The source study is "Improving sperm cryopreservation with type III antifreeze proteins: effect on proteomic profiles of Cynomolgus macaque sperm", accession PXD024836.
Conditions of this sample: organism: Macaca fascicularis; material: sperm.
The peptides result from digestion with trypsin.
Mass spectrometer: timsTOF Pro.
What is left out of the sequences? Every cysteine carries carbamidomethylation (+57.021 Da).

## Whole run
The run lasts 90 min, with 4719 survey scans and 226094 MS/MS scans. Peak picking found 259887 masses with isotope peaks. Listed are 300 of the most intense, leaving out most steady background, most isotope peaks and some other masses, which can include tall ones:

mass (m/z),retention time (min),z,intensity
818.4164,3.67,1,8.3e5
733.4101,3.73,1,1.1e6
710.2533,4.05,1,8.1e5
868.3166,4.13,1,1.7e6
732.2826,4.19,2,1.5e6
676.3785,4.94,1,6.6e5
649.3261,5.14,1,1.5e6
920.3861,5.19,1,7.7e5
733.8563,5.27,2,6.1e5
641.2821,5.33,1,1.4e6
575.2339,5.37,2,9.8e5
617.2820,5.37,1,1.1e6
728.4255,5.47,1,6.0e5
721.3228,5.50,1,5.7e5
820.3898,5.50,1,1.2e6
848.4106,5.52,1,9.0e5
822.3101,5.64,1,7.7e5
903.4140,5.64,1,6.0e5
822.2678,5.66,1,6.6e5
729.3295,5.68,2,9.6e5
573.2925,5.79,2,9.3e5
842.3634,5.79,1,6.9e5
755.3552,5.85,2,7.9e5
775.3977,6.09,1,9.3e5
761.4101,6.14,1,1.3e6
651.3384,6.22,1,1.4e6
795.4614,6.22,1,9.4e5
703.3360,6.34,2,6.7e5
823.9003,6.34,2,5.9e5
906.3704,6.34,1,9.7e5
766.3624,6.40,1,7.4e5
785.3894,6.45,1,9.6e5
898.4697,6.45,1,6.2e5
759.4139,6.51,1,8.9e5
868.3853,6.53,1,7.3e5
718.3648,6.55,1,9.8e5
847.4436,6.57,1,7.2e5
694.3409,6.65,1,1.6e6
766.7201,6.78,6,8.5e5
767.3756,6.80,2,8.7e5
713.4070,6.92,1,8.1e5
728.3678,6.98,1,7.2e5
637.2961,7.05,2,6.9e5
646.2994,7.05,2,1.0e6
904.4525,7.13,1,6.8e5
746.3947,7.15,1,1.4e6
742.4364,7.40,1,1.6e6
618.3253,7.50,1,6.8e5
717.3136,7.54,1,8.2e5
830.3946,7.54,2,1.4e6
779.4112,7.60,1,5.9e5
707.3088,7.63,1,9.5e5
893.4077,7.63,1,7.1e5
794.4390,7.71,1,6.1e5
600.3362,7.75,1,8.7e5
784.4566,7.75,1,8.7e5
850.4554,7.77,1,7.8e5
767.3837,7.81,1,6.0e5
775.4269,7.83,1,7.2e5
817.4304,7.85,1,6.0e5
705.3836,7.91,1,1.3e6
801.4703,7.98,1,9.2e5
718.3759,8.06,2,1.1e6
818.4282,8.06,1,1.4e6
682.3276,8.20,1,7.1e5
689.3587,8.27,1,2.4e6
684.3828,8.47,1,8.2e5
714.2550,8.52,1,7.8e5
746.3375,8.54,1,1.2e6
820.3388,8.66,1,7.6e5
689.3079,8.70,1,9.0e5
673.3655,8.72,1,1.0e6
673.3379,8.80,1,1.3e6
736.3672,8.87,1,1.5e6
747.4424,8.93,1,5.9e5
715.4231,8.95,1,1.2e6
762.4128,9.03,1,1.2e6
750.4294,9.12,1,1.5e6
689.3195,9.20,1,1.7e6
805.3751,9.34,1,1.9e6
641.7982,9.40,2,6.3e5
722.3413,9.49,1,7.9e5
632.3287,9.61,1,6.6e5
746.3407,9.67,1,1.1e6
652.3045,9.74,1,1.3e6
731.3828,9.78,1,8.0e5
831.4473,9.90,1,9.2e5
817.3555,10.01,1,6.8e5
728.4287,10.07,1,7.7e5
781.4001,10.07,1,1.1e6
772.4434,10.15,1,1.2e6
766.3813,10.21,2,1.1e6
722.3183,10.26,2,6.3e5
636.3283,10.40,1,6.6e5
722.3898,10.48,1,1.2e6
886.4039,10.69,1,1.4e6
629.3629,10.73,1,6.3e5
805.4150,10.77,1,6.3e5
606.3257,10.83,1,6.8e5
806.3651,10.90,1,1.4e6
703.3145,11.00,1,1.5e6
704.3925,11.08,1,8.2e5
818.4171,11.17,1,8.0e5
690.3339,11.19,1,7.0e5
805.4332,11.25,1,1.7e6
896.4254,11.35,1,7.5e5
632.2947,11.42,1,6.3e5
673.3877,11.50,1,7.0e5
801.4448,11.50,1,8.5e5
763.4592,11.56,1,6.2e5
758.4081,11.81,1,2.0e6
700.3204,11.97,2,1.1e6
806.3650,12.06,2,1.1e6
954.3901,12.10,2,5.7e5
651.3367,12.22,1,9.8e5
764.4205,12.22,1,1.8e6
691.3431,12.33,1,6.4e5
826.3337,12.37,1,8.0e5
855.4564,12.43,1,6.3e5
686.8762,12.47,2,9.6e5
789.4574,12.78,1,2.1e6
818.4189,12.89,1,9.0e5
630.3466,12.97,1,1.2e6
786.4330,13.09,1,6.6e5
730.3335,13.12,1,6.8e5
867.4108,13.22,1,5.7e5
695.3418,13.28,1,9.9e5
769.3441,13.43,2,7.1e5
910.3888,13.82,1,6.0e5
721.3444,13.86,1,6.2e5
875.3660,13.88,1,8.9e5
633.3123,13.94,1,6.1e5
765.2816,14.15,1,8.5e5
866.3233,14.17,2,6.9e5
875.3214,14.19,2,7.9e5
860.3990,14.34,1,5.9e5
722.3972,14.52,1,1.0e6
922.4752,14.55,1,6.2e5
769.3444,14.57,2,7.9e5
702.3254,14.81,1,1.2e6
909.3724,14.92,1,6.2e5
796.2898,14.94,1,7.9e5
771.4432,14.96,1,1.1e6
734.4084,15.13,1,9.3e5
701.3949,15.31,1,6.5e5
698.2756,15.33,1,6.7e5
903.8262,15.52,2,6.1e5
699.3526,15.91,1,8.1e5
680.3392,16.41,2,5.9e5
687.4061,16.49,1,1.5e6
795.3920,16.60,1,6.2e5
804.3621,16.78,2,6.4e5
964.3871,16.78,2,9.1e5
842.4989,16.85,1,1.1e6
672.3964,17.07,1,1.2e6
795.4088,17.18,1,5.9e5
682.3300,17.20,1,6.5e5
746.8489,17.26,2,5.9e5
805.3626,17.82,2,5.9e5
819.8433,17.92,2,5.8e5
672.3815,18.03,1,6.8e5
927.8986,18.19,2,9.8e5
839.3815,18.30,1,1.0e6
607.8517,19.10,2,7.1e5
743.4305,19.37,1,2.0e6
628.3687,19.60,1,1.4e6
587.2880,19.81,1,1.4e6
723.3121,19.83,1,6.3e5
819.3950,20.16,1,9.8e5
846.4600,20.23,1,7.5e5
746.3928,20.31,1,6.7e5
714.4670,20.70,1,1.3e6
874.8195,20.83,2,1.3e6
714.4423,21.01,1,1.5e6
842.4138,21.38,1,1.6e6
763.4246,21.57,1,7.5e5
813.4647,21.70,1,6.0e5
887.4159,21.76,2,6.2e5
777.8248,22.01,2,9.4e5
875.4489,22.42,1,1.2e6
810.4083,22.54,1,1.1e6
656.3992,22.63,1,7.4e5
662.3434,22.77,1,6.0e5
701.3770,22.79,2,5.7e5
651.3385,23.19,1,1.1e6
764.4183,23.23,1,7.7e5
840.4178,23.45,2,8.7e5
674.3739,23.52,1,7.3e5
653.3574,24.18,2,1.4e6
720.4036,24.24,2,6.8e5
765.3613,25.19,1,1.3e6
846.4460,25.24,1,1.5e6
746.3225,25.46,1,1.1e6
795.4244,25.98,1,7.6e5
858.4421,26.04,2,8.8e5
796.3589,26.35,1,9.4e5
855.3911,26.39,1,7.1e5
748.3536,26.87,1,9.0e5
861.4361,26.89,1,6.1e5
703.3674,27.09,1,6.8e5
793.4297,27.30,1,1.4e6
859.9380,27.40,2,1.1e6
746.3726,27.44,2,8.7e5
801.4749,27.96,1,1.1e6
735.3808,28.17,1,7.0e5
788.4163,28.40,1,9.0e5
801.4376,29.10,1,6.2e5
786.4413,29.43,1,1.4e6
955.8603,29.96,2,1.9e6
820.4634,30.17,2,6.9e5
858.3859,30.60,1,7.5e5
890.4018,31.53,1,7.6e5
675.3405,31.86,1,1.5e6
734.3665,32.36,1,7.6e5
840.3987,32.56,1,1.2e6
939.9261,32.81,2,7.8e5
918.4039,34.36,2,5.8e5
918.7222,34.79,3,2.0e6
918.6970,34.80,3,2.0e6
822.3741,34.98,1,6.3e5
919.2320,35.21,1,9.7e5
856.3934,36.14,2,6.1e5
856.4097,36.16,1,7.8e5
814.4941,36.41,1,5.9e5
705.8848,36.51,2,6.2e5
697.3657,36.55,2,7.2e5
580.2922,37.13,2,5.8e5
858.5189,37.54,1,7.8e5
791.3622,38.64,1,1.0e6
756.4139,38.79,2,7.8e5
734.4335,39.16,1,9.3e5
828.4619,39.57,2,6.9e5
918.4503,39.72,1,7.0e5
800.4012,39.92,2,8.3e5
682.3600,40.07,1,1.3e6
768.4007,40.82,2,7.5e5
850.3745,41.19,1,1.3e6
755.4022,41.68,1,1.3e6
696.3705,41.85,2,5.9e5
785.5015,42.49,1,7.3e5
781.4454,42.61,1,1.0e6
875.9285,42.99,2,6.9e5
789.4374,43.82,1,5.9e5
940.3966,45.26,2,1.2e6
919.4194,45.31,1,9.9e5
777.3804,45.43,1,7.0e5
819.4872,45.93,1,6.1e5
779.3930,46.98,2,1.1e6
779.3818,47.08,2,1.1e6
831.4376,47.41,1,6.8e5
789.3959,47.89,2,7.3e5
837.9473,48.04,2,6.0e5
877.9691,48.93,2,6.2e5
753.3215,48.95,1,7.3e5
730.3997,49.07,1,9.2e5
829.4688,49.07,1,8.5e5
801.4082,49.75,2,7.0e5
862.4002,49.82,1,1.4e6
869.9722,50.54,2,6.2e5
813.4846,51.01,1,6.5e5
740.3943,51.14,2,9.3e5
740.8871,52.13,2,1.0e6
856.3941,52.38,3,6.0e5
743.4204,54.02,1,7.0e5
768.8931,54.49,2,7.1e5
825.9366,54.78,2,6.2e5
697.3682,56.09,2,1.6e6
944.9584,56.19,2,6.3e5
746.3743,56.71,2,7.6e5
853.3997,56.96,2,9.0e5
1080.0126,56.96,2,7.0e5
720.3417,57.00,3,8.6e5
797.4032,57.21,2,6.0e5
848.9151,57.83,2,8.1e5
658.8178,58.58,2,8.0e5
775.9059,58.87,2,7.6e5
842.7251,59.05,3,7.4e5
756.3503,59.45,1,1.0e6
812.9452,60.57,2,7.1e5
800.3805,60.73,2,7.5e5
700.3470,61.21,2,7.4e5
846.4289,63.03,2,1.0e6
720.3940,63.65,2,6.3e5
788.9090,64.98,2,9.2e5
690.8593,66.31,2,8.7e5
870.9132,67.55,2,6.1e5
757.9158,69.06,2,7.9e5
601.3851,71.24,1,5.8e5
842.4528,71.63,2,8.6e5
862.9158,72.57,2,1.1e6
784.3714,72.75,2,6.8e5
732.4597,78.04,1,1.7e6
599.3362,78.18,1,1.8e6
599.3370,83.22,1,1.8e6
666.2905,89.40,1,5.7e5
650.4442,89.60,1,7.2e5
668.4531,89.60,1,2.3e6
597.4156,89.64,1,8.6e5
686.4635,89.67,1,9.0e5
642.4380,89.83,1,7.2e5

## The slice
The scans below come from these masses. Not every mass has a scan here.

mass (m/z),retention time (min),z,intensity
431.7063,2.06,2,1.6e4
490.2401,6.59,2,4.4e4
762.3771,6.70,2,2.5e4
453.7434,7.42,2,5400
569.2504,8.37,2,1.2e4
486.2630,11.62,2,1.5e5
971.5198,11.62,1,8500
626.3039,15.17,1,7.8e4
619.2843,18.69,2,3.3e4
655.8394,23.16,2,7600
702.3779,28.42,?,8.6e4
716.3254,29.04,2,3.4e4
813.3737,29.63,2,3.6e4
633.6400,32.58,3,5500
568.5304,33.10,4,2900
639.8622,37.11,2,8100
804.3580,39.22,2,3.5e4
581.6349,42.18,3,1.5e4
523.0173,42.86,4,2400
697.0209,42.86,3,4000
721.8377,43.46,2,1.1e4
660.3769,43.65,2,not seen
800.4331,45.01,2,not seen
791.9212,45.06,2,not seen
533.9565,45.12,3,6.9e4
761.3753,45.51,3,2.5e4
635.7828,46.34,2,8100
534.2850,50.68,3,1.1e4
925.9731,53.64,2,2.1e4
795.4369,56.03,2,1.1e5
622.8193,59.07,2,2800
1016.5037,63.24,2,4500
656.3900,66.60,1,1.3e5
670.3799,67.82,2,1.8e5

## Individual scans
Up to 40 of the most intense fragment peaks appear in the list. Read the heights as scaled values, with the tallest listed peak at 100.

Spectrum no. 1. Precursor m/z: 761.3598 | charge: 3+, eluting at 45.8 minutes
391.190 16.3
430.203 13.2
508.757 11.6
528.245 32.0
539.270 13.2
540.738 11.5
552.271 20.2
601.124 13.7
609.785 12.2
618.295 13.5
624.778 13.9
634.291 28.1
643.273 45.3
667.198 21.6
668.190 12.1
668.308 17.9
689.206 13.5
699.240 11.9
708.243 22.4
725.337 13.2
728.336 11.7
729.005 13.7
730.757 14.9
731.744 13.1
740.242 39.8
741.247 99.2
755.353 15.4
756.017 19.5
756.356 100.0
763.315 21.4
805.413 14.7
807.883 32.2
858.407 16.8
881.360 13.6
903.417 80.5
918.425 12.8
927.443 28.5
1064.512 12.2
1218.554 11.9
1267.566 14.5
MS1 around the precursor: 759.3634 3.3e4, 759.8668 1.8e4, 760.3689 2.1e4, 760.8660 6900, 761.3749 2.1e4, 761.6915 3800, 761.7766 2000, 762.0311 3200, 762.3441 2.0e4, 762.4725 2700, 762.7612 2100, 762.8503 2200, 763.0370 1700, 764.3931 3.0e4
Sequence: VCGIHTGPLEDSLFLDHSER (confidence 0.99)
Annotated peaks: 391.190 -> y3 | 430.203 -> b4 | 508.757 -> y8++ | 528.245 -> y4 | 552.271 -> y9++ | 609.785 -> y10++ | 624.778 -> b12-H2O++ | 643.273 -> y5 | 668.308 -> b6 | 725.337 -> b7 | 728.336 -> y19+++ | 755.353 -> p-H2O+++ | 756.356 -> y6 | 807.883 -> y14++ | 858.407 -> y15++ | 903.417 -> y7 | 918.425 -> y16-NH3++ | 1064.512 -> b10 | 1218.554 -> y10

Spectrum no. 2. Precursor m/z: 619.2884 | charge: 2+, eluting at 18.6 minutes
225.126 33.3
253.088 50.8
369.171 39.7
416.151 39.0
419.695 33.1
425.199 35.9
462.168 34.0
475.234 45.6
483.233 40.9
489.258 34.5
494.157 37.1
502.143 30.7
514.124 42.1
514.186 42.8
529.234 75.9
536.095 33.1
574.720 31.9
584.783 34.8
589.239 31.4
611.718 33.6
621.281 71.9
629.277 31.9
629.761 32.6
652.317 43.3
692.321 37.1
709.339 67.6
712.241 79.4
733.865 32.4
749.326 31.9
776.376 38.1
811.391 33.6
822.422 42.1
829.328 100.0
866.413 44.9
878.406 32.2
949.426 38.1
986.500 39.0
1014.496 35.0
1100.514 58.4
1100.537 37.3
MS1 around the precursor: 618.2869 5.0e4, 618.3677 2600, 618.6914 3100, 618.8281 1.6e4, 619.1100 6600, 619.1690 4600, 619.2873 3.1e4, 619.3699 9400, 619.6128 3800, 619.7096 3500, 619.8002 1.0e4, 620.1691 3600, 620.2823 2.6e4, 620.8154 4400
Sequence: HDYIGDKDFK (confidence 0.70)
Annotated peaks: 253.088 -> b2 | 416.151 -> b3 | 529.234 -> b4 | 652.317 -> y5 | 692.321 -> y6-NH3 | 709.339 -> y6 | 822.422 -> y7 | 1100.514 -> y9

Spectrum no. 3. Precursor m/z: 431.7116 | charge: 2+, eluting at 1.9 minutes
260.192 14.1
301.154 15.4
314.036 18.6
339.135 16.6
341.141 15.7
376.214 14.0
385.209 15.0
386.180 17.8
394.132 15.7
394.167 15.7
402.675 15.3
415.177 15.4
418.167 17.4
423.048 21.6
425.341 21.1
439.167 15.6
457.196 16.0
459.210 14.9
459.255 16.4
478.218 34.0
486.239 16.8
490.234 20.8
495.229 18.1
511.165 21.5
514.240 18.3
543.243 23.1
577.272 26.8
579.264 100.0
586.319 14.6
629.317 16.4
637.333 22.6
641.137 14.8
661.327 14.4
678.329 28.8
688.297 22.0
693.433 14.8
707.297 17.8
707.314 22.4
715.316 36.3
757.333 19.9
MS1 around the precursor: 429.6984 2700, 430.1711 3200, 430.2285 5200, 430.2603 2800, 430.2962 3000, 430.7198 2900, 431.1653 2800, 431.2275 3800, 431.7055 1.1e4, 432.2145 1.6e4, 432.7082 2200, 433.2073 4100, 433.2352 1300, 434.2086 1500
Sequence: SPVTTSDR (confidence 0.35)
Annotated peaks: 385.209 -> b4 | 478.218 -> y4 | 579.264 -> y5 | 661.327 -> y6-NH3 | 678.329 -> y6

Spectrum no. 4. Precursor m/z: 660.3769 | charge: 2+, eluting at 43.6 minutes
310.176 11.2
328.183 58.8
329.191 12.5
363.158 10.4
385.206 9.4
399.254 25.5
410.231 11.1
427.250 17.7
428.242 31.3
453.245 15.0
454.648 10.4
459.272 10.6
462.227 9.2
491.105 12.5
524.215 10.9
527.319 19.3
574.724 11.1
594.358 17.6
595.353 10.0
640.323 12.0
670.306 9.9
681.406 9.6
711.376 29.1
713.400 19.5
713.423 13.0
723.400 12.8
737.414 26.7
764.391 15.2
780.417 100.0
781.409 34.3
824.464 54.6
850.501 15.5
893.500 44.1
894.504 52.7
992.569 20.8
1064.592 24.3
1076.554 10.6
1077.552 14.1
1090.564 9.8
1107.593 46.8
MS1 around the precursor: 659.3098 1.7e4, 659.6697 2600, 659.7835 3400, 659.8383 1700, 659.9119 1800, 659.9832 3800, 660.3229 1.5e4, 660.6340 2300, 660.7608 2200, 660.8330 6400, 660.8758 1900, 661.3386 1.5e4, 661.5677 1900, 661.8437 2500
Sequence: IVDVIGEK[Carbamyl]IYK (confidence 0.85)
Annotated peaks: 310.176 -> y2 | 328.183 -> b3 | 385.206 -> int DVIG | 399.254 -> a4 | 427.250 -> b4 | 594.358 -> y4 | 723.400 -> y5 | 780.417 -> y6 | 893.500 -> y7 | 992.569 -> y8 | 1090.564 -> y9-NH3 | 1107.593 -> y9

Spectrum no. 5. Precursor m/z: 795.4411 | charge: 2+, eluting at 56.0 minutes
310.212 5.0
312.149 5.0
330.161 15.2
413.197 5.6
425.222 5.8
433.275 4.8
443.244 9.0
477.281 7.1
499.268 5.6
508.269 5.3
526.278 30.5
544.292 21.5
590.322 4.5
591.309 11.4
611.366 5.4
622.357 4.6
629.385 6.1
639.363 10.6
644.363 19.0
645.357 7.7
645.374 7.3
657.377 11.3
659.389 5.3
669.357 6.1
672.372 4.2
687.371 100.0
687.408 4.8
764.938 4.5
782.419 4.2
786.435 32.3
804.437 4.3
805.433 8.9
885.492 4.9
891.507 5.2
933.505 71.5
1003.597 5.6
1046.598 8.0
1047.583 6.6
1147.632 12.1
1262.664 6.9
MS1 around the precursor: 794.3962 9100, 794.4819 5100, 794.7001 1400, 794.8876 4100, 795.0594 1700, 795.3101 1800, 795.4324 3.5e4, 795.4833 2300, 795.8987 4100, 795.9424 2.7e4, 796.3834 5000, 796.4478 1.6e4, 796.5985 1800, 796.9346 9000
Sequence: LTLDTIFVPNTGK[Carbamyl]K (confidence 0.85)
Annotated peaks: 310.212 -> b3-H2O | 312.149 -> int TLD-H2O | 330.161 -> int TLD | 443.244 -> b4 | 526.278 -> b5-H2O | 544.292 -> b5 | 590.322 -> y5 | 639.363 -> b6-H2O | 657.377 -> b6 | 669.357 -> y6-H2O | 687.371 -> y6 | 786.435 -> y7 | 804.437 -> b7 | 885.492 -> b8-H2O | 933.505 -> y8 | 1046.598 -> y9 | 1147.632 -> y10 | 1262.664 -> y11

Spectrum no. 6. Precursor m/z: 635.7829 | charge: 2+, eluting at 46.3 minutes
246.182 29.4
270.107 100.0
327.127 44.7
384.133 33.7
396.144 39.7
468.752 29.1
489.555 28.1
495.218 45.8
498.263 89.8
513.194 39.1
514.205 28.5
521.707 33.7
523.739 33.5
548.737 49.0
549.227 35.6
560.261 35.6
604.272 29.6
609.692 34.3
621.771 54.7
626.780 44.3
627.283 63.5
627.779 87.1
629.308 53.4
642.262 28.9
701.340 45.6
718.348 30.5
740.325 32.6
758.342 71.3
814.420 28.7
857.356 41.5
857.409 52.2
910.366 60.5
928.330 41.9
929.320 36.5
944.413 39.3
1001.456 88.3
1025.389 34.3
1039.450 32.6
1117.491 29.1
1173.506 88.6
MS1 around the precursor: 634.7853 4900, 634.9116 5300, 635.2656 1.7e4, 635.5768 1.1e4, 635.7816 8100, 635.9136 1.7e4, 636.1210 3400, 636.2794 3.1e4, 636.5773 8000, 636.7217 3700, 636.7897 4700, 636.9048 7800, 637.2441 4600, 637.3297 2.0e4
Sequence: PGDGSVEMHDVK (confidence 0.99)
Annotated peaks: 246.182 -> y2 | 270.107 -> b3 | 327.127 -> b4 | 384.133 -> int MHD | 396.144 -> b5-H2O | 495.218 -> b6-H2O | 498.263 -> y4 | 513.194 -> b10++ | 626.780 -> p-H2O++ | 627.283 -> p-NH3++ | 627.779 -> p-NH3++ M+1 | 629.308 -> y5 | 642.262 -> b7 | 740.325 -> y6-H2O | 758.342 -> y6 | 857.409 -> y7 | 910.366 -> b9 | 1001.456 -> y9 | 1025.389 -> b10 | 1173.506 -> y11

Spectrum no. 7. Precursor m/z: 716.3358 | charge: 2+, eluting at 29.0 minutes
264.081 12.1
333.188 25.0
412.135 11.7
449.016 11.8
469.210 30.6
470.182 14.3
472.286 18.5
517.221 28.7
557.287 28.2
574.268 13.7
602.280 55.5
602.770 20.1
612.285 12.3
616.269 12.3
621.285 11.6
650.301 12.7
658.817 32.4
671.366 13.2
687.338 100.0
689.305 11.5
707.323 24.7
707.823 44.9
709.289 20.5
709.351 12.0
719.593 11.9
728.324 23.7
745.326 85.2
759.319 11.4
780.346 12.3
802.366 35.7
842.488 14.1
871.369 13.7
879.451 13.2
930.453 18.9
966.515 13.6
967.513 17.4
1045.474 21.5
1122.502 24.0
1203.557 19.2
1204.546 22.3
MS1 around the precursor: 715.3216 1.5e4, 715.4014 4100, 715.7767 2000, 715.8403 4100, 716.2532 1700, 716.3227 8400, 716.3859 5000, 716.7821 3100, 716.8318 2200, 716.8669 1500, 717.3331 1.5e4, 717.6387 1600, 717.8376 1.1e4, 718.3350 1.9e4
Sequence: DIGTDKDPEQWK (confidence 0.99)
Annotated peaks: 333.188 -> y2 | 470.182 -> int DPEQ | 602.280 -> y10++ | 612.285 -> b6-H2O | 650.301 -> y11-NH3++ | 658.817 -> y11++ | 687.338 -> y5 | 707.323 -> p-H2O++ | 707.823 -> p-NH3++ | 745.326 -> b7 | 802.366 -> y6 | 930.453 -> y7 | 1045.474 -> y8 | 1203.557 -> y10

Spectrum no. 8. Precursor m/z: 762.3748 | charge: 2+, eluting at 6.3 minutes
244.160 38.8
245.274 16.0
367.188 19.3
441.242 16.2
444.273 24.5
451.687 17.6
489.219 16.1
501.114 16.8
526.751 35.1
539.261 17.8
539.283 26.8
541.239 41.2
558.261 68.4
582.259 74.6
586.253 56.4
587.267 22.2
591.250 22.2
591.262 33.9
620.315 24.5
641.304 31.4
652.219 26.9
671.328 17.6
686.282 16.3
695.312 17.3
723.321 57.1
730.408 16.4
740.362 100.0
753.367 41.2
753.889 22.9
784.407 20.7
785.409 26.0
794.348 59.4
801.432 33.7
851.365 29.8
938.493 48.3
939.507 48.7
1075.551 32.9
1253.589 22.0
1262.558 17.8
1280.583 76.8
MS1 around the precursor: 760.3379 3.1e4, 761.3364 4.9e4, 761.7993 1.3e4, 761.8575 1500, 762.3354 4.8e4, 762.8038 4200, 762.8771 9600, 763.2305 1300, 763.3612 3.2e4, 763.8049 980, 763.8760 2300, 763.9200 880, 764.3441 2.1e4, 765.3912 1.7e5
Sequence: GVEYHHAGTQTVPK (confidence 0.99)
Annotated peaks: 244.160 -> y2 | 444.273 -> y4 | 558.261 -> a5 | 582.259 -> b11-H2O++ | 586.253 -> b5 | 591.262 -> b11++ | 695.312 -> a6 | 723.321 -> b6 | 730.408 -> y7 | 753.367 -> p-H2O++ | 784.407 -> y8-NH3 | 794.348 -> b7 | 801.432 -> y8 | 851.365 -> b8 | 938.493 -> y9 | 1075.551 -> y10 | 1262.558 -> b12-H2O | 1280.583 -> b12

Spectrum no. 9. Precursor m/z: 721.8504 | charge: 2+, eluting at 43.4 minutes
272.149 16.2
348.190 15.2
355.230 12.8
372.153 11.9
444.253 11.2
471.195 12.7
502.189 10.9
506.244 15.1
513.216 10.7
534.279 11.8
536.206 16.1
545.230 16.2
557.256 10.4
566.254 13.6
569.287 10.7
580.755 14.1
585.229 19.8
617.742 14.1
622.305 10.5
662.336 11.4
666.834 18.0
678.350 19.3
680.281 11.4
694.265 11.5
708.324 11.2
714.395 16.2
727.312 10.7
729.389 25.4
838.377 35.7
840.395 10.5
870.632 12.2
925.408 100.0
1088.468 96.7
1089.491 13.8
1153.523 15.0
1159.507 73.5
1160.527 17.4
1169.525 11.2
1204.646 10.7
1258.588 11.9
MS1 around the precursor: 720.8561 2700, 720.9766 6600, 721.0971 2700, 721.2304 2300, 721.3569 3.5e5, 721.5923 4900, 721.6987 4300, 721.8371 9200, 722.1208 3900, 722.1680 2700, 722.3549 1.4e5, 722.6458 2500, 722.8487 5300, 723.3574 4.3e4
Sequence: LAVAYSCLDFQR (confidence 0.99)
Annotated peaks: 355.230 -> b4 | 678.350 -> y5 | 838.377 -> y6 | 925.408 -> y7 | 1088.468 -> y8 | 1159.507 -> y9

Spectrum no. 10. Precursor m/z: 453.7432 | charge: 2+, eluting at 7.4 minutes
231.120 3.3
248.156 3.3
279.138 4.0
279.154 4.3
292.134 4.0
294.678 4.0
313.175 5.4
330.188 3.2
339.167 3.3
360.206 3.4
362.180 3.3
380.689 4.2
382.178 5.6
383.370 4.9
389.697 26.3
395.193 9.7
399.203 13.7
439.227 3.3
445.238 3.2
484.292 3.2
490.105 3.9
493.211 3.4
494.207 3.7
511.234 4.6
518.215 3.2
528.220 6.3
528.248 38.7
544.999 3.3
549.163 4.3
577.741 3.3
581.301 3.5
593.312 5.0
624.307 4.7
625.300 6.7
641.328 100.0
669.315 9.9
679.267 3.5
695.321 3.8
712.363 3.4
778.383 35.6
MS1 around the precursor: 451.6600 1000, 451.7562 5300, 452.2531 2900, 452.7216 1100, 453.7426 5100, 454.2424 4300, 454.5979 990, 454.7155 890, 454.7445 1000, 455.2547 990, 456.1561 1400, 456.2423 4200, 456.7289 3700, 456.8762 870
Sequence: KHLESHR (confidence 0.95)
Annotated peaks: 380.689 -> y6-H2O++ | 382.178 -> y3-NH3 | 389.697 -> y6++ | 399.203 -> y3 | 445.238 -> p-NH3++ | 528.248 -> y4 | 624.307 -> y5-NH3 | 641.328 -> y5 | 778.383 -> y6

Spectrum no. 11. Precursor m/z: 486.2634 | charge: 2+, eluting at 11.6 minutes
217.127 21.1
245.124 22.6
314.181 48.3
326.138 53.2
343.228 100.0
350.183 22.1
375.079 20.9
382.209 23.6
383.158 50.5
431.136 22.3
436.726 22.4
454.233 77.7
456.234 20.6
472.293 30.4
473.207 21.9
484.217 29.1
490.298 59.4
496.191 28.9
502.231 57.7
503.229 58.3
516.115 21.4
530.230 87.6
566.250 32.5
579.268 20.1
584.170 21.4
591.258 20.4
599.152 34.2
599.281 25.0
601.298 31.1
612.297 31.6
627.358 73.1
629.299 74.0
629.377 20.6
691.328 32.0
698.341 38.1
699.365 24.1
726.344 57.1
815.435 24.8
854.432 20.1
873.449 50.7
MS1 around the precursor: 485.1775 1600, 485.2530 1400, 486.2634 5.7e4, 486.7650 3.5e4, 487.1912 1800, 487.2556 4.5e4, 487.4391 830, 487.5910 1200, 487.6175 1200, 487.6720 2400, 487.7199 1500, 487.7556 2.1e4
Sequence: VGSTHFPVK (confidence 0.99)
Annotated peaks: 314.181 -> y5++ | 343.228 -> y3 | 436.726 -> y8++ | 473.207 -> int STHF | 490.298 -> y4 | 627.358 -> y5 | 629.299 -> b6 | 726.344 -> b7 | 815.435 -> y7 | 854.432 -> y8-H2O

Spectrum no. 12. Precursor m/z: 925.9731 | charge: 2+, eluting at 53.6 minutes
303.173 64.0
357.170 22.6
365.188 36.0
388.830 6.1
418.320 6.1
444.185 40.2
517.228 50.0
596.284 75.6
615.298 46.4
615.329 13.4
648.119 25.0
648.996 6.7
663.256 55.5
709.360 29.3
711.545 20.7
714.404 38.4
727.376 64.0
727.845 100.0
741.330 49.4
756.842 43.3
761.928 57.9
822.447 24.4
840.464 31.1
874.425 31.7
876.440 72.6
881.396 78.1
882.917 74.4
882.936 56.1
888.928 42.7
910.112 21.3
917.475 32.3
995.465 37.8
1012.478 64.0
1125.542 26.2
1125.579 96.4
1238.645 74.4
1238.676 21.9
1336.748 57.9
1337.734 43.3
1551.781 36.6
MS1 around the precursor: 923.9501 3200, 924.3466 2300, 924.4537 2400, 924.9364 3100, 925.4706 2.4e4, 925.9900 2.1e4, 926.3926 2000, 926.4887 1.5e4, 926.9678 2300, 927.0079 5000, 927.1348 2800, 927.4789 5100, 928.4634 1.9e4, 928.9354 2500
Sequence: PNMTAVLLHNTQLDQR (confidence 0.70)
Annotated peaks: 303.173 -> y2 | 365.188 -> int LHN | 444.185 -> b4 | 596.284 -> b6-H2O | 709.360 -> b7-H2O | 727.376 -> b7 | 822.447 -> b8-H2O | 840.464 -> b8 | 874.425 -> y7 | 917.475 -> p-NH3++ | 1336.748 -> y11

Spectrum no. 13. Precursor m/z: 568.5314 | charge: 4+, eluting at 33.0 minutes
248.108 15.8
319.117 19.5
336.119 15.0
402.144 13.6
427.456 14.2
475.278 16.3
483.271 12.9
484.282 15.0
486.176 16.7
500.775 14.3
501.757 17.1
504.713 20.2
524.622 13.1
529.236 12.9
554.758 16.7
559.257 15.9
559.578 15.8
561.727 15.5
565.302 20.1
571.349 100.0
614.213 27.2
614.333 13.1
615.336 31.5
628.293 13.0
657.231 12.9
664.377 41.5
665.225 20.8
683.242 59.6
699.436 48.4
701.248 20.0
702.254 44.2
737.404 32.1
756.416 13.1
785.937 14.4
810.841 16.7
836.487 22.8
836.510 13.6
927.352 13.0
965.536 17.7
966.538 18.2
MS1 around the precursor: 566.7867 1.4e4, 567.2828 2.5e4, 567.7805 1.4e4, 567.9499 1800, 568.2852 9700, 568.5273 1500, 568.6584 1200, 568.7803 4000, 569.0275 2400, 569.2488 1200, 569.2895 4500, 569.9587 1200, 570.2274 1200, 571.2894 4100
Sequence: HTDMESPFVVYEHKPVSLR (confidence 0.90)
Annotated peaks: 483.271 -> y8++ | 529.236 -> int VYEH | 571.349 -> y5 | 614.213 -> b5 | 614.333 -> y10++ | 683.242 -> b6-H2O | 699.436 -> y6 | 701.248 -> b6 | 737.404 -> y12++ | 785.937 -> y13++ | 836.510 -> y7 | 927.352 -> b8-H2O | 965.536 -> y8 | 966.538 -> y8 M+1

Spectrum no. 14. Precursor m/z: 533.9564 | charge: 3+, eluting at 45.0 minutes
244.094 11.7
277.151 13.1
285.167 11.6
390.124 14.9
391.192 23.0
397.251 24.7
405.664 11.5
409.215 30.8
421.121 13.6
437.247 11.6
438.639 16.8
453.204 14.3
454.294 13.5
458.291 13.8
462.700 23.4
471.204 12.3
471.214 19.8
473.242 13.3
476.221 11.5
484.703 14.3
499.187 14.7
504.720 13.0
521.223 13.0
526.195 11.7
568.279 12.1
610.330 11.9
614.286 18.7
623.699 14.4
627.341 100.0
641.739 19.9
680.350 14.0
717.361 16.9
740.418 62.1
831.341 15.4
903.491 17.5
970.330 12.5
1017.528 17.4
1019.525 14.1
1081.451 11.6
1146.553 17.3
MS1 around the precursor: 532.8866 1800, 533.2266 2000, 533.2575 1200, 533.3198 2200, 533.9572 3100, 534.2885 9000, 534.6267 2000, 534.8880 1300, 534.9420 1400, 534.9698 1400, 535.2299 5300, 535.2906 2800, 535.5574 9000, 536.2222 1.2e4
Sequence: LILNENYLTELHK (confidence 0.99)
Annotated peaks: 391.192 -> int NYL | 397.251 -> y3 | 454.294 -> b4 | 471.214 -> int LNEN | 627.341 -> y5 | 680.350 -> b6-NH3 | 740.418 -> y6 | 903.491 -> y7 | 1017.528 -> y8 | 1146.553 -> y9

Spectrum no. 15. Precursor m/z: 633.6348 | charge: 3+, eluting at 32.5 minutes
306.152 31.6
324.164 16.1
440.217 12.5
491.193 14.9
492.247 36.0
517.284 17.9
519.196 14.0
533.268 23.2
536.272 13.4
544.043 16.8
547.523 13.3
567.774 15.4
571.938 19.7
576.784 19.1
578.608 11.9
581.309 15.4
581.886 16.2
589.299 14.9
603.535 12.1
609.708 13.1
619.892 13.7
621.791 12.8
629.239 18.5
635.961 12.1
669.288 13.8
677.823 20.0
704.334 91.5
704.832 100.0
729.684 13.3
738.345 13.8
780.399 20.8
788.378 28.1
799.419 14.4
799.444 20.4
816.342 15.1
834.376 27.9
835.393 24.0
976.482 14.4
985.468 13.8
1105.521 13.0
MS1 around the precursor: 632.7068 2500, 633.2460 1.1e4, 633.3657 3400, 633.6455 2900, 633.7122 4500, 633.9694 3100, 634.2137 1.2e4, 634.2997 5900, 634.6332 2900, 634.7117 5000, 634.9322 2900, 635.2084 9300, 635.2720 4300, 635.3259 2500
Sequence: SVHPAPPLHESMALEHF (confidence 0.85)
Annotated peaks: 306.152 -> b3-H2O | 324.164 -> b3 | 492.247 -> b5 | 533.268 -> b10++ | 567.774 -> b11-H2O++ | 576.784 -> b11++ | 589.299 -> b6 | 677.823 -> b13++ | 704.334 -> y12++ | 704.832 -> y12++ M+1 | 788.378 -> y14++ | 799.444 -> b8 | 834.376 -> y7

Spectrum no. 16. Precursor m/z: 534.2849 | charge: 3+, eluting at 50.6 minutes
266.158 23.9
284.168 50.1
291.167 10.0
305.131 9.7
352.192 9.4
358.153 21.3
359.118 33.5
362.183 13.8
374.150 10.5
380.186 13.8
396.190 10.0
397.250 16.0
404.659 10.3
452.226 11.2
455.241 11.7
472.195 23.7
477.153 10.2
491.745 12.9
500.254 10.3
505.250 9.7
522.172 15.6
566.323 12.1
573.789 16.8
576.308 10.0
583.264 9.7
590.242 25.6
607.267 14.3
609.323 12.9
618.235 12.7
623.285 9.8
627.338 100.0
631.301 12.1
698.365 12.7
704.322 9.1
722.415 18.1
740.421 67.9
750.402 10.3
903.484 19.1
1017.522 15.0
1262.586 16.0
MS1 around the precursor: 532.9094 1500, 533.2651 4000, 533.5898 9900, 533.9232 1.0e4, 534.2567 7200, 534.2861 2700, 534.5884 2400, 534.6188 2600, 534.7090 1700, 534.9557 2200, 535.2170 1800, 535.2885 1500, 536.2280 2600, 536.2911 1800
Relative to scan 14, this peptide measures about 0.99 Da heavier. Recurring here: that scan's y3, y5, y6, y7 and y8.
Sequence: LILN[Deamidated]ENYLTELHK (confidence 0.98)
Annotated peaks: 266.158 -> y2-H2O | 284.168 -> y2 | 359.118 -> int N[Deamidated]EN | 380.186 -> int ELH | 397.250 -> y3 | 472.195 -> int LN[Deamidated]EN | 500.254 -> y8-H2O++ | 573.789 -> y9++ | 609.323 -> y5-H2O | 627.338 -> y5 | 631.301 -> y10++ | 698.365 -> b6 | 722.415 -> y6-H2O | 740.421 -> y6 | 903.484 -> y7 | 1017.522 -> y8

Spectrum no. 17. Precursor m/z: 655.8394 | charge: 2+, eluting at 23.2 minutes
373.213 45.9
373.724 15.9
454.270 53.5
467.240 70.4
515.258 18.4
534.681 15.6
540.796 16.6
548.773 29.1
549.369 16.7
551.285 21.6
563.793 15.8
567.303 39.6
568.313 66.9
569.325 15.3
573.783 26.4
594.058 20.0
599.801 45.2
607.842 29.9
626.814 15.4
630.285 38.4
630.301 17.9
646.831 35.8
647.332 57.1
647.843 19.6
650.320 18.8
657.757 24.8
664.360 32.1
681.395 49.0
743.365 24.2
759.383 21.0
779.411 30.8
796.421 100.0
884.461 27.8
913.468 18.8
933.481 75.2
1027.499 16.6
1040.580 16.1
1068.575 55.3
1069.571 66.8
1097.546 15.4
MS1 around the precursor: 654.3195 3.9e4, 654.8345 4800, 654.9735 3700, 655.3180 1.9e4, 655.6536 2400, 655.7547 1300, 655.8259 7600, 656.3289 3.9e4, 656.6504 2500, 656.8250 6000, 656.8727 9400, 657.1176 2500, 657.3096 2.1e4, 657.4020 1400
Sequence: LTYHDIGLNHK (confidence 0.99)
Annotated peaks: 467.240 -> y8++ | 515.258 -> b4 | 548.773 -> y9++ | 551.285 -> y5-NH3 | 568.313 -> y5 | 573.783 -> b10-H2O++ | 630.285 -> b5 | 646.831 -> p-H2O++ | 647.332 -> p-NH3++ | 681.395 -> y6 | 743.365 -> b6 | 796.421 -> y7 | 913.468 -> b8 | 933.481 -> y8 | 1027.499 -> b9

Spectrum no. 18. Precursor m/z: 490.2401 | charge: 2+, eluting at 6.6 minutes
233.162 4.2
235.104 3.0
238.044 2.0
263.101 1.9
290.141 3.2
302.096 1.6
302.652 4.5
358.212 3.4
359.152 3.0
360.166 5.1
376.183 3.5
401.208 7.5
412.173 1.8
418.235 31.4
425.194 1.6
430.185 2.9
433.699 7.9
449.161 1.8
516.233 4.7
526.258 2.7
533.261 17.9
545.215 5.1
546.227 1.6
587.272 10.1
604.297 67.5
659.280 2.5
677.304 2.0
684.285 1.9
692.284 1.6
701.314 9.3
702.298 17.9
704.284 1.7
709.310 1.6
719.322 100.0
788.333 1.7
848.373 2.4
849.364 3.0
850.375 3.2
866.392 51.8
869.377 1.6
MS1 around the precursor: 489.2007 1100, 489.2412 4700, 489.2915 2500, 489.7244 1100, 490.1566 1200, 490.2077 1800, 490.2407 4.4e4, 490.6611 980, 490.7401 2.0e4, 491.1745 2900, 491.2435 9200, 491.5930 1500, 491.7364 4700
Sequence: LFDADKDR (confidence 0.99)
Annotated peaks: 233.162 -> a2 | 235.104 -> int FD-CO | 263.101 -> int FD | 290.141 -> y2 | 302.096 -> int DAD | 302.652 -> y5++ | 359.152 -> int DKD | 360.166 -> y6++ | 376.183 -> b3 | 401.208 -> y3-NH3 | 418.235 -> y3 | 430.185 -> int DADK | 433.699 -> y7++ | 449.161 -> int FDAD | 516.233 -> y4-NH3 | 533.261 -> y4 | 587.272 -> y5-NH3 | 604.297 -> y5 | 701.314 -> y6-H2O | 702.298 -> y6-NH3 | 719.322 -> y6 | 788.333 -> b7-NH3 | 848.373 -> y7-H2O | 849.364 -> y7-NH3 | 850.375 -> y7-NH3 M+1 | 866.392 -> y7

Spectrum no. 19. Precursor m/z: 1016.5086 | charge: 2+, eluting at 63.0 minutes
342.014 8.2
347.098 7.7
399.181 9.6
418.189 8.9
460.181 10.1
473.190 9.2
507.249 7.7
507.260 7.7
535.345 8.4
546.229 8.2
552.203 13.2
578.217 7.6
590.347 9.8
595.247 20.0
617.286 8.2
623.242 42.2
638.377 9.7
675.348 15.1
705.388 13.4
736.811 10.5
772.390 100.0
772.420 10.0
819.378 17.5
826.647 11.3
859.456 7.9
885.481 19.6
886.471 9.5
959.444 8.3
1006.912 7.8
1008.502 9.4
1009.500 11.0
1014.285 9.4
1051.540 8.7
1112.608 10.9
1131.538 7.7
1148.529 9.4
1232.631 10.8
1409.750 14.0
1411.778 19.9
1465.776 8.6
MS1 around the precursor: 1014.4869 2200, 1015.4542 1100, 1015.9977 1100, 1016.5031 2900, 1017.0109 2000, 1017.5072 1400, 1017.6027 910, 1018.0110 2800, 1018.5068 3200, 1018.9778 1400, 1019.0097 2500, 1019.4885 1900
Sequence: ACLDYPVTNILPPASLCK (confidence 0.90)
Annotated peaks: 460.181 -> b4 | 507.260 -> y4 | 595.247 -> a5 | 623.242 -> b5 | 675.348 -> y6 | 705.388 -> y13++ | 772.390 -> y7 | 819.378 -> b7 | 885.481 -> y8 | 1112.608 -> y10 | 1409.750 -> y13

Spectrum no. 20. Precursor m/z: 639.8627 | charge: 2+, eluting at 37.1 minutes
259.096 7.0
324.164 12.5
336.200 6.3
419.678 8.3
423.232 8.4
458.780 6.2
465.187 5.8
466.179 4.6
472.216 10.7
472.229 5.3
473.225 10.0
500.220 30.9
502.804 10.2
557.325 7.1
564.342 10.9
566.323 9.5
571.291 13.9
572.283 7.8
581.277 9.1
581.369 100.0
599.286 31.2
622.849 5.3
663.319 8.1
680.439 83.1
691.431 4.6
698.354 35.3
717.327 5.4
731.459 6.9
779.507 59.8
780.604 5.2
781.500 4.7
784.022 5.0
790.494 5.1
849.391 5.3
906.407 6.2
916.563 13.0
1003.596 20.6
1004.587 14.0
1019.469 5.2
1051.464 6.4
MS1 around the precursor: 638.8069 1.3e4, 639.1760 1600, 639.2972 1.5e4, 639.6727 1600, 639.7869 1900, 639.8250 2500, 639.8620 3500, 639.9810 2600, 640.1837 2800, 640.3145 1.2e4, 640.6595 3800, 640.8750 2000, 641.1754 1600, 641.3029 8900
Sequence: FQSHVVPPVLR (confidence 0.99)
Annotated peaks: 324.164 -> int SHV | 336.200 -> int HVV | 423.232 -> int SHVV | 458.780 -> y8++ | 500.220 -> b4 | 557.325 -> y10-H2O++ | 564.342 -> y5-NH3 | 566.323 -> y10++ | 571.291 -> a5 | 581.277 -> b5-H2O | 581.369 -> y5 | 599.286 -> b5 | 680.439 -> y6 | 698.354 -> b6 | 779.507 -> y7 | 916.563 -> y8 | 1003.596 -> y9

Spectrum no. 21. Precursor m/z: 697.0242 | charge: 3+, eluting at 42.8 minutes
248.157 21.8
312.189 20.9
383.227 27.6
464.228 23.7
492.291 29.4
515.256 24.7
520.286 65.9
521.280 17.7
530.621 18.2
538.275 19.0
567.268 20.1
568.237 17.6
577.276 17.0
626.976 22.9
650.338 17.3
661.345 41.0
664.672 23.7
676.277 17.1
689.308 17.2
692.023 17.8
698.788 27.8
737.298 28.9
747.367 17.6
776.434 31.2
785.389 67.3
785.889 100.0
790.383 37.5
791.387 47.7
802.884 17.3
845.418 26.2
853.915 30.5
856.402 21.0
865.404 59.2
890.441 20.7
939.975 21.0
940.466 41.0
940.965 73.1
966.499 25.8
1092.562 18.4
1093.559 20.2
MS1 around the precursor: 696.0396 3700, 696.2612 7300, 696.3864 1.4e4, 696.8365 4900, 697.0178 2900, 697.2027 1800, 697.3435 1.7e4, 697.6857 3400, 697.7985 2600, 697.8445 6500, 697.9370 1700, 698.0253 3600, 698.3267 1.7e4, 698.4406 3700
Sequence: PITAHPEVFGLHENADITK (confidence 0.90)
Annotated peaks: 248.157 -> y2 | 312.189 -> b3 | 383.227 -> b4 | 464.228 -> y8++ | 492.291 -> a5 | 520.286 -> b5 | 626.976 -> y17+++ | 650.338 -> b12++ | 661.345 -> y6 | 664.672 -> y18+++ | 785.389 -> y14++ | 785.889 -> y14++ M+1 | 790.383 -> y7 | 845.418 -> y15-NH3++ | 853.915 -> y15++ | 856.402 -> b16-NH3++ | 939.975 -> y17++

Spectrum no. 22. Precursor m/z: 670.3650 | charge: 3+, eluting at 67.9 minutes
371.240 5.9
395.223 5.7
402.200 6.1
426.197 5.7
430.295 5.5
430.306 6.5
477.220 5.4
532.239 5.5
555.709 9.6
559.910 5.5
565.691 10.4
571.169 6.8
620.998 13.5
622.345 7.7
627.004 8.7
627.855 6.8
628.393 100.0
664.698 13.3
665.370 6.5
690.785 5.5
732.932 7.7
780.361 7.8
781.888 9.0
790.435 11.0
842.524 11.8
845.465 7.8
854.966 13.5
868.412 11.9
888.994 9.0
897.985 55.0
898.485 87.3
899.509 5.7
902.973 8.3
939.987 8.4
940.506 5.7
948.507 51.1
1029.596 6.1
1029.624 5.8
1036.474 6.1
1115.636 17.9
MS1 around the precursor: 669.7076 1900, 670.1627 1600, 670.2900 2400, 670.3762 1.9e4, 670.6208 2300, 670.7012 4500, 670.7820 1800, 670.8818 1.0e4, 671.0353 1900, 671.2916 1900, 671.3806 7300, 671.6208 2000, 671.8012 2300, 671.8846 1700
Sequence: ITSQDVLHSWTIPTLGLK (confidence 0.99)
Annotated peaks: 371.240 -> y7++ | 430.306 -> y4 | 628.393 -> y6 | 664.698 -> p-NH3+++ | 732.932 -> y13++ | 781.888 -> b14-NH3++ | 790.435 -> y14++ | 842.524 -> y8 | 845.465 -> y15-H2O++ | 888.994 -> y16-H2O++ | 897.985 -> y16++ | 898.485 -> y16++ M+1 | 939.987 -> y17-NH3++ | 948.507 -> y17++ | 1115.636 -> y10

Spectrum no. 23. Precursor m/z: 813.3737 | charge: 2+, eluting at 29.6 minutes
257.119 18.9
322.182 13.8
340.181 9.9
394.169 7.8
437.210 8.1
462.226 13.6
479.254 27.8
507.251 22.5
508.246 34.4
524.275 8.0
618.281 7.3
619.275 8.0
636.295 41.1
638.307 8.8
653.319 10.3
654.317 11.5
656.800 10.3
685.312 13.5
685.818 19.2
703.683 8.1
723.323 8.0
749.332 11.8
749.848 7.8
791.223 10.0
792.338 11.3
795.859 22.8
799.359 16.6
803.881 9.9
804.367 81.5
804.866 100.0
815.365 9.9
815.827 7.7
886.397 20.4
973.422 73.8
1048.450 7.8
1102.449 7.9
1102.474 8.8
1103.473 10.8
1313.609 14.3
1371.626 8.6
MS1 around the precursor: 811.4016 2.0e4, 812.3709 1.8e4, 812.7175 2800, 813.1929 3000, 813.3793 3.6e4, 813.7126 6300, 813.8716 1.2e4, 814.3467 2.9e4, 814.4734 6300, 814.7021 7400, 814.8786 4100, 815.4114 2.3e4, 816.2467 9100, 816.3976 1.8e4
Sequence: QQGPLESSYQADFR (confidence 0.99)
Annotated peaks: 257.119 -> b2 | 322.182 -> y2 | 340.181 -> int PLE | 394.169 -> b4-NH3 | 437.210 -> y3 | 507.251 -> b5-NH3 | 508.246 -> y4 | 524.275 -> b5 | 618.281 -> y5-H2O | 619.275 -> y5-NH3 | 636.295 -> b6-NH3 | 653.319 -> b6 | 656.800 -> y11++ | 685.312 -> y12++ | 685.818 -> y12++ M+1 | 723.323 -> b7-NH3 | 749.332 -> y13++ | 799.359 -> y6 | 804.367 -> p-H2O++ | 804.866 -> p-NH3++ | 886.397 -> y7 | 973.422 -> y8 | 1102.474 -> y9 | 1103.473 -> y9 M+1

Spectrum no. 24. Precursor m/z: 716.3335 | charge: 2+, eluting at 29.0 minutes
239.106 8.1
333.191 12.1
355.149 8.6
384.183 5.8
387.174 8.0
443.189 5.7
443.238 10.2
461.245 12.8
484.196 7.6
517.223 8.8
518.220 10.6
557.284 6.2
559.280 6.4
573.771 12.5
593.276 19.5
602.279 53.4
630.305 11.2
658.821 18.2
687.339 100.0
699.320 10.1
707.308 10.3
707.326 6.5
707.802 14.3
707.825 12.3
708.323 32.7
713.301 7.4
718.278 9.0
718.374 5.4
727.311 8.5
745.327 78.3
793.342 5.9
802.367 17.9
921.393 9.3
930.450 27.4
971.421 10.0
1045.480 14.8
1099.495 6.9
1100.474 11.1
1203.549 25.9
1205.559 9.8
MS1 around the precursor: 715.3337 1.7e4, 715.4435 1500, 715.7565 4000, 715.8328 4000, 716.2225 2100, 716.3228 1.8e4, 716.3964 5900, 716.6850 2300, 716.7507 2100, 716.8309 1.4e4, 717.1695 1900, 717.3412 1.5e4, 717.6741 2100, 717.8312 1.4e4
The same precursor as scan 7 and at about the same time. Shared peaks include that scan's y2, y5, y6, y7, y8, y10, y10++ and y11++.
Sequence: DIGTDKDPEQWK (confidence 0.99)
Annotated peaks: 333.191 -> y2 | 443.238 -> y3-H2O | 461.245 -> y3 | 484.196 -> b5-H2O | 573.771 -> y9++ | 593.276 -> y10-H2O++ | 602.279 -> y10++ | 630.305 -> b6 | 658.821 -> y11++ | 687.339 -> y5 | 707.326 -> p-H2O++ | 707.825 -> p-NH3++ | 727.311 -> b7-H2O | 745.327 -> b7 | 802.367 -> y6 | 930.450 -> y7 | 971.421 -> b9 | 1045.480 -> y8 | 1099.495 -> b10 | 1203.549 -> y10

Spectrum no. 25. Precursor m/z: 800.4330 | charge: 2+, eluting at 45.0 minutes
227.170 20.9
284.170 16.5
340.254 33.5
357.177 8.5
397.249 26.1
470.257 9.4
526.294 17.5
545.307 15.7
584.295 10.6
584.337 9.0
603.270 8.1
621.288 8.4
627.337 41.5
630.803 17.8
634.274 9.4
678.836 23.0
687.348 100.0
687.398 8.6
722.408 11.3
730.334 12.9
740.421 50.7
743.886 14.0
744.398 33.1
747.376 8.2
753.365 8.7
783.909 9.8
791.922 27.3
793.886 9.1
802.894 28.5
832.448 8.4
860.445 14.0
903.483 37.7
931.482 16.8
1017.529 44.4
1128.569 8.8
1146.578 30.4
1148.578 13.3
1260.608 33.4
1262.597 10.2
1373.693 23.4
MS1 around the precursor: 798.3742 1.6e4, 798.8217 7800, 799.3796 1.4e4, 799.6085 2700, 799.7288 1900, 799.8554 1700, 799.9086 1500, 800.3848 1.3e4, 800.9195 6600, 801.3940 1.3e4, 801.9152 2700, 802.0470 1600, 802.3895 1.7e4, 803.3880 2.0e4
The same neutral mass as scan 14, at another charge and at about the same time. Shared peaks include scan 14's y3, y5, y6, y7, y8 and y9.
Sequence: LILNENYLTELHK (confidence 0.99)
Annotated peaks: 227.170 -> b2 | 284.170 -> y2 | 340.254 -> b3 | 397.249 -> y3 | 470.257 -> int ILNE | 526.294 -> y4 | 627.337 -> y5 | 630.803 -> y10++ | 678.836 -> y11-NH3++ | 687.348 -> y11++ | 722.408 -> y6-H2O | 740.421 -> y6 | 743.886 -> y12++ | 791.922 -> p-NH3++ | 832.448 -> a7 | 860.445 -> b7 | 903.483 -> y7 | 1017.529 -> y8 | 1128.569 -> y9-H2O | 1146.578 -> y9 | 1260.608 -> y10 | 1373.693 -> y11

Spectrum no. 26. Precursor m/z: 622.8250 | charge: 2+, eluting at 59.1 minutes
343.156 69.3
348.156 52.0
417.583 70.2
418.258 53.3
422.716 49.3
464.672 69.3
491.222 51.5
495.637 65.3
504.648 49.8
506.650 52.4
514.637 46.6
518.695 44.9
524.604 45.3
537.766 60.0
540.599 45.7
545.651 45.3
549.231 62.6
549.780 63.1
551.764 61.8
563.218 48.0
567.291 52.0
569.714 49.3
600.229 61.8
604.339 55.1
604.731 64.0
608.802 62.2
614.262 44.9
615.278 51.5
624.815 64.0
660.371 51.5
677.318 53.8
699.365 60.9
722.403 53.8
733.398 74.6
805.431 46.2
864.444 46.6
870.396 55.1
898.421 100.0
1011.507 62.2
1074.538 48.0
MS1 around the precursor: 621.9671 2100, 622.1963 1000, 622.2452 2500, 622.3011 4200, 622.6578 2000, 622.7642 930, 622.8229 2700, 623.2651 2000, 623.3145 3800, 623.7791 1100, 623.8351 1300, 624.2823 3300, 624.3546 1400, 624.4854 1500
Sequence: GID[Dehydrated]PFSLDALSK (confidence 0.35)
Annotated peaks: 418.258 -> y4 | 537.766 -> y10++ | 733.398 -> y7 | 898.421 -> b9 | 1011.507 -> b10 | 1074.538 -> y10

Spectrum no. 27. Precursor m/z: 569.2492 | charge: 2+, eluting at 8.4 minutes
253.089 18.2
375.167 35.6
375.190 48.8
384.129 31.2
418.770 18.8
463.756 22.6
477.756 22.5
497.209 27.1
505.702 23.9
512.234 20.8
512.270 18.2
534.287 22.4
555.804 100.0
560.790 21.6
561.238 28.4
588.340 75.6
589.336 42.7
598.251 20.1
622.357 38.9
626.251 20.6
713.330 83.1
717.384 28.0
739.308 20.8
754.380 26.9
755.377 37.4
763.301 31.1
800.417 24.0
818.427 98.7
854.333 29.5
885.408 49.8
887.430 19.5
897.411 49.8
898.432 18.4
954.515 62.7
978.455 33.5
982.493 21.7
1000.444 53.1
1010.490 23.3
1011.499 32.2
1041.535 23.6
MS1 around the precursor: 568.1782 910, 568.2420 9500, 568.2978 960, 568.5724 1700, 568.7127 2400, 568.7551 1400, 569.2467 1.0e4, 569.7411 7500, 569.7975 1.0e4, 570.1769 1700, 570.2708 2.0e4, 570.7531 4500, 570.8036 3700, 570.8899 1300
Sequence: HDMLEHGGNK (confidence 0.99)
Annotated peaks: 253.089 -> b2 | 375.190 -> y4 | 384.129 -> b3 | 497.209 -> b4 | 626.251 -> b5 | 754.380 -> y7 | 763.301 -> b6 | 885.408 -> y8 | 1000.444 -> y9

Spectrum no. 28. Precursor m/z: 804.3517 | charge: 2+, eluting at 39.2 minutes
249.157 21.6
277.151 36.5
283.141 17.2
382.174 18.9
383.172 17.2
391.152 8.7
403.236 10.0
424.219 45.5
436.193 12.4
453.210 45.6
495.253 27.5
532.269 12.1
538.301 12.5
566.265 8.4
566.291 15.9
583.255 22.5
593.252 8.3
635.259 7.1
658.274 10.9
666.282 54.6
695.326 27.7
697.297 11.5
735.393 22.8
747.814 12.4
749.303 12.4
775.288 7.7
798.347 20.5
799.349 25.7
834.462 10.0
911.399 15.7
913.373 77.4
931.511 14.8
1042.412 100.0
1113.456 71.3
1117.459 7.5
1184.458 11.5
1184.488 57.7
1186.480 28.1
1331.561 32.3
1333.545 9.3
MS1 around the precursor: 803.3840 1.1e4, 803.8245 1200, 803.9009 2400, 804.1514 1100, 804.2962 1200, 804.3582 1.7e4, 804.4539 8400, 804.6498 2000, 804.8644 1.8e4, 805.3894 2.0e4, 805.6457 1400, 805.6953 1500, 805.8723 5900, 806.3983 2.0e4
Sequence: IYFAAEDTNFCTR (confidence 0.99)
Annotated peaks: 249.157 -> a2 | 277.151 -> b2 | 382.174 -> int YFA | 424.219 -> b3 | 436.193 -> y3 | 453.210 -> int YFAA | 495.253 -> b4 | 566.291 -> b5 | 583.255 -> y4 | 666.282 -> y11++ | 695.326 -> b6 | 697.297 -> y5 | 747.814 -> y12++ | 798.347 -> y6 | 911.399 -> b8 | 913.373 -> y7 | 1042.412 -> y8 | 1113.456 -> y9 | 1184.488 -> y10 | 1331.561 -> y11

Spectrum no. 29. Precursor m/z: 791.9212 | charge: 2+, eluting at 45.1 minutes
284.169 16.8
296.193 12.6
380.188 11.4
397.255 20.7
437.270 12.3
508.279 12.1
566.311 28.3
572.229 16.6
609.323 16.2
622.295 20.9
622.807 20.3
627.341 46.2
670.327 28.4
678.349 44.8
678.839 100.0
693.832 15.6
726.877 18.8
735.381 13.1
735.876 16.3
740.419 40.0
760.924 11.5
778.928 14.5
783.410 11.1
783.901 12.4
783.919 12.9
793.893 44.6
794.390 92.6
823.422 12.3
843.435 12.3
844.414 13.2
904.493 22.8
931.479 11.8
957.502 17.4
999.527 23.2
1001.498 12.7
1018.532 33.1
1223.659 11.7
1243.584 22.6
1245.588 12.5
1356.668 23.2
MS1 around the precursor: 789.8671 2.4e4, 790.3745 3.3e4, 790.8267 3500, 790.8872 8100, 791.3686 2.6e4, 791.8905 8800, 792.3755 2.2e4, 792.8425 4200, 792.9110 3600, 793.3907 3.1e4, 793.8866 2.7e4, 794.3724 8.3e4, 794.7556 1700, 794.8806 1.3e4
Against scan 14, this peptide measures about 17.02 Da lighter. Shared peaks include scan 14's y3, y5 and y6. Shifted by that mass: that scan's b4 to 437.270.
Sequence: LILN[Ammonia-loss]ENYLTELHK (confidence 0.60); else LILNEN[Ammonia-loss]YLTELHK (confidence 0.15)
Annotated peaks (best match): 284.169 -> y2 | 380.188 -> int ELH | 397.255 -> y3 | 437.270 -> b4 | 508.279 -> y4-H2O | 566.311 -> b5 | 609.323 -> y5-H2O | 622.295 -> y10++ | 627.341 -> y5 | 670.327 -> y11-NH3++ | 678.839 -> y11++ | 726.877 -> y12-NH3++ | 735.381 -> y12++ | 735.876 -> y12++ M+1 | 740.419 -> y6 | 783.410 -> p-NH3++ | 783.919 -> p-NH3++ M+1 | 999.527 -> y8-H2O | 1243.584 -> y10 | 1356.668 -> y11

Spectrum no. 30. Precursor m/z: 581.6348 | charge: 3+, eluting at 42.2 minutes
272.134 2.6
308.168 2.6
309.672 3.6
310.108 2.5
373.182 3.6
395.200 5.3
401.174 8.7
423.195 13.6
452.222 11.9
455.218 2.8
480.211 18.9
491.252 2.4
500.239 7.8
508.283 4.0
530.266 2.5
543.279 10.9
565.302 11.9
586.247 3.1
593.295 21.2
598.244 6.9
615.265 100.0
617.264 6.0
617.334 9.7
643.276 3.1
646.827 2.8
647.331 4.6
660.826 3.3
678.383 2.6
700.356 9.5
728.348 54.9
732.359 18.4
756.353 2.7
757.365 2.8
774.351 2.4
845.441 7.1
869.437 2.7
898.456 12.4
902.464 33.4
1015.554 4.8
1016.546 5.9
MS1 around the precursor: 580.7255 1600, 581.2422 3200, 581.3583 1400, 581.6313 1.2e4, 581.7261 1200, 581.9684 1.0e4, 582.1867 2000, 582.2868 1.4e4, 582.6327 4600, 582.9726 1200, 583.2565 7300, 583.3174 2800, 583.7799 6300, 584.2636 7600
Sequence: RDEVDILGLDGHIYK (confidence 0.99)
Annotated peaks: 272.134 -> b2 | 308.168 -> int GHI | 373.182 -> a3 | 401.174 -> b3 | 423.195 -> int LDGH | 500.239 -> b4 | 508.283 -> y9++ | 543.279 -> y4-NH3 | 598.244 -> b5-NH3 | 615.265 -> b5 | 617.334 -> y5 | 660.826 -> b12++ | 700.356 -> a6 | 728.348 -> b6 | 732.359 -> y6 | 845.441 -> y7 | 898.456 -> b8 | 902.464 -> y8 | 1015.554 -> y9

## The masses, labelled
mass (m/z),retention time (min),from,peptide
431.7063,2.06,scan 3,SPVTTSDR (only a guess)
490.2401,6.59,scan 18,LFDADKDR
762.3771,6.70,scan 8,GVEYHHAGTQTVPK
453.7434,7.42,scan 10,KHLESHR
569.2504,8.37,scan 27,HDMLEHGGNK
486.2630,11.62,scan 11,VGSTHFPVK
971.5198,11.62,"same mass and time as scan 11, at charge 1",VGSTHFPVK
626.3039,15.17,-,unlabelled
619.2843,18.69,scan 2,HDYIGDKDFK (uncertain)
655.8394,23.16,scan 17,LTYHDIGLNHK
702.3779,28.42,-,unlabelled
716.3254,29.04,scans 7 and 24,DIGTDKDPEQWK
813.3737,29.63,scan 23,QQGPLESSYQADFR
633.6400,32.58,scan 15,SVHPAPPLHESMALEHF
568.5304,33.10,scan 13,HTDMESPFVVYEHKPVSLR
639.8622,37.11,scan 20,FQSHVVPPVLR
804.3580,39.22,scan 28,IYFAAEDTNFCTR
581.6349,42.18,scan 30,RDEVDILGLDGHIYK
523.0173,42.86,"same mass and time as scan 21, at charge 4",PITAHPEVFGLHENADITK
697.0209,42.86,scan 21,PITAHPEVFGLHENADITK
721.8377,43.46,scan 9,LAVAYSCLDFQR
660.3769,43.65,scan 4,IVDVIGEK[Carbamyl]IYK
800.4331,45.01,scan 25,LILNENYLTELHK
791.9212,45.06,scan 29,LILN[Ammonia-loss]ENYLTELHK (uncertain)
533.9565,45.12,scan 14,LILNENYLTELHK
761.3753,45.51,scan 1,VCGIHTGPLEDSLFLDHSER
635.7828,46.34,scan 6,PGDGSVEMHDVK
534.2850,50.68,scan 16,LILN[Deamidated]ENYLTELHK
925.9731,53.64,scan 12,PNMTAVLLHNTQLDQR (uncertain)
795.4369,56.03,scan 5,LTLDTIFVPNTGK[Carbamyl]K
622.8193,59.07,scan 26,GID[Dehydrated]PFSLDALSK (only a guess)
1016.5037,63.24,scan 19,ACLDYPVTNILPPASLCK
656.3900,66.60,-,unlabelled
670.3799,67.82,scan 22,ITSQDVLHSWTIPTLGLK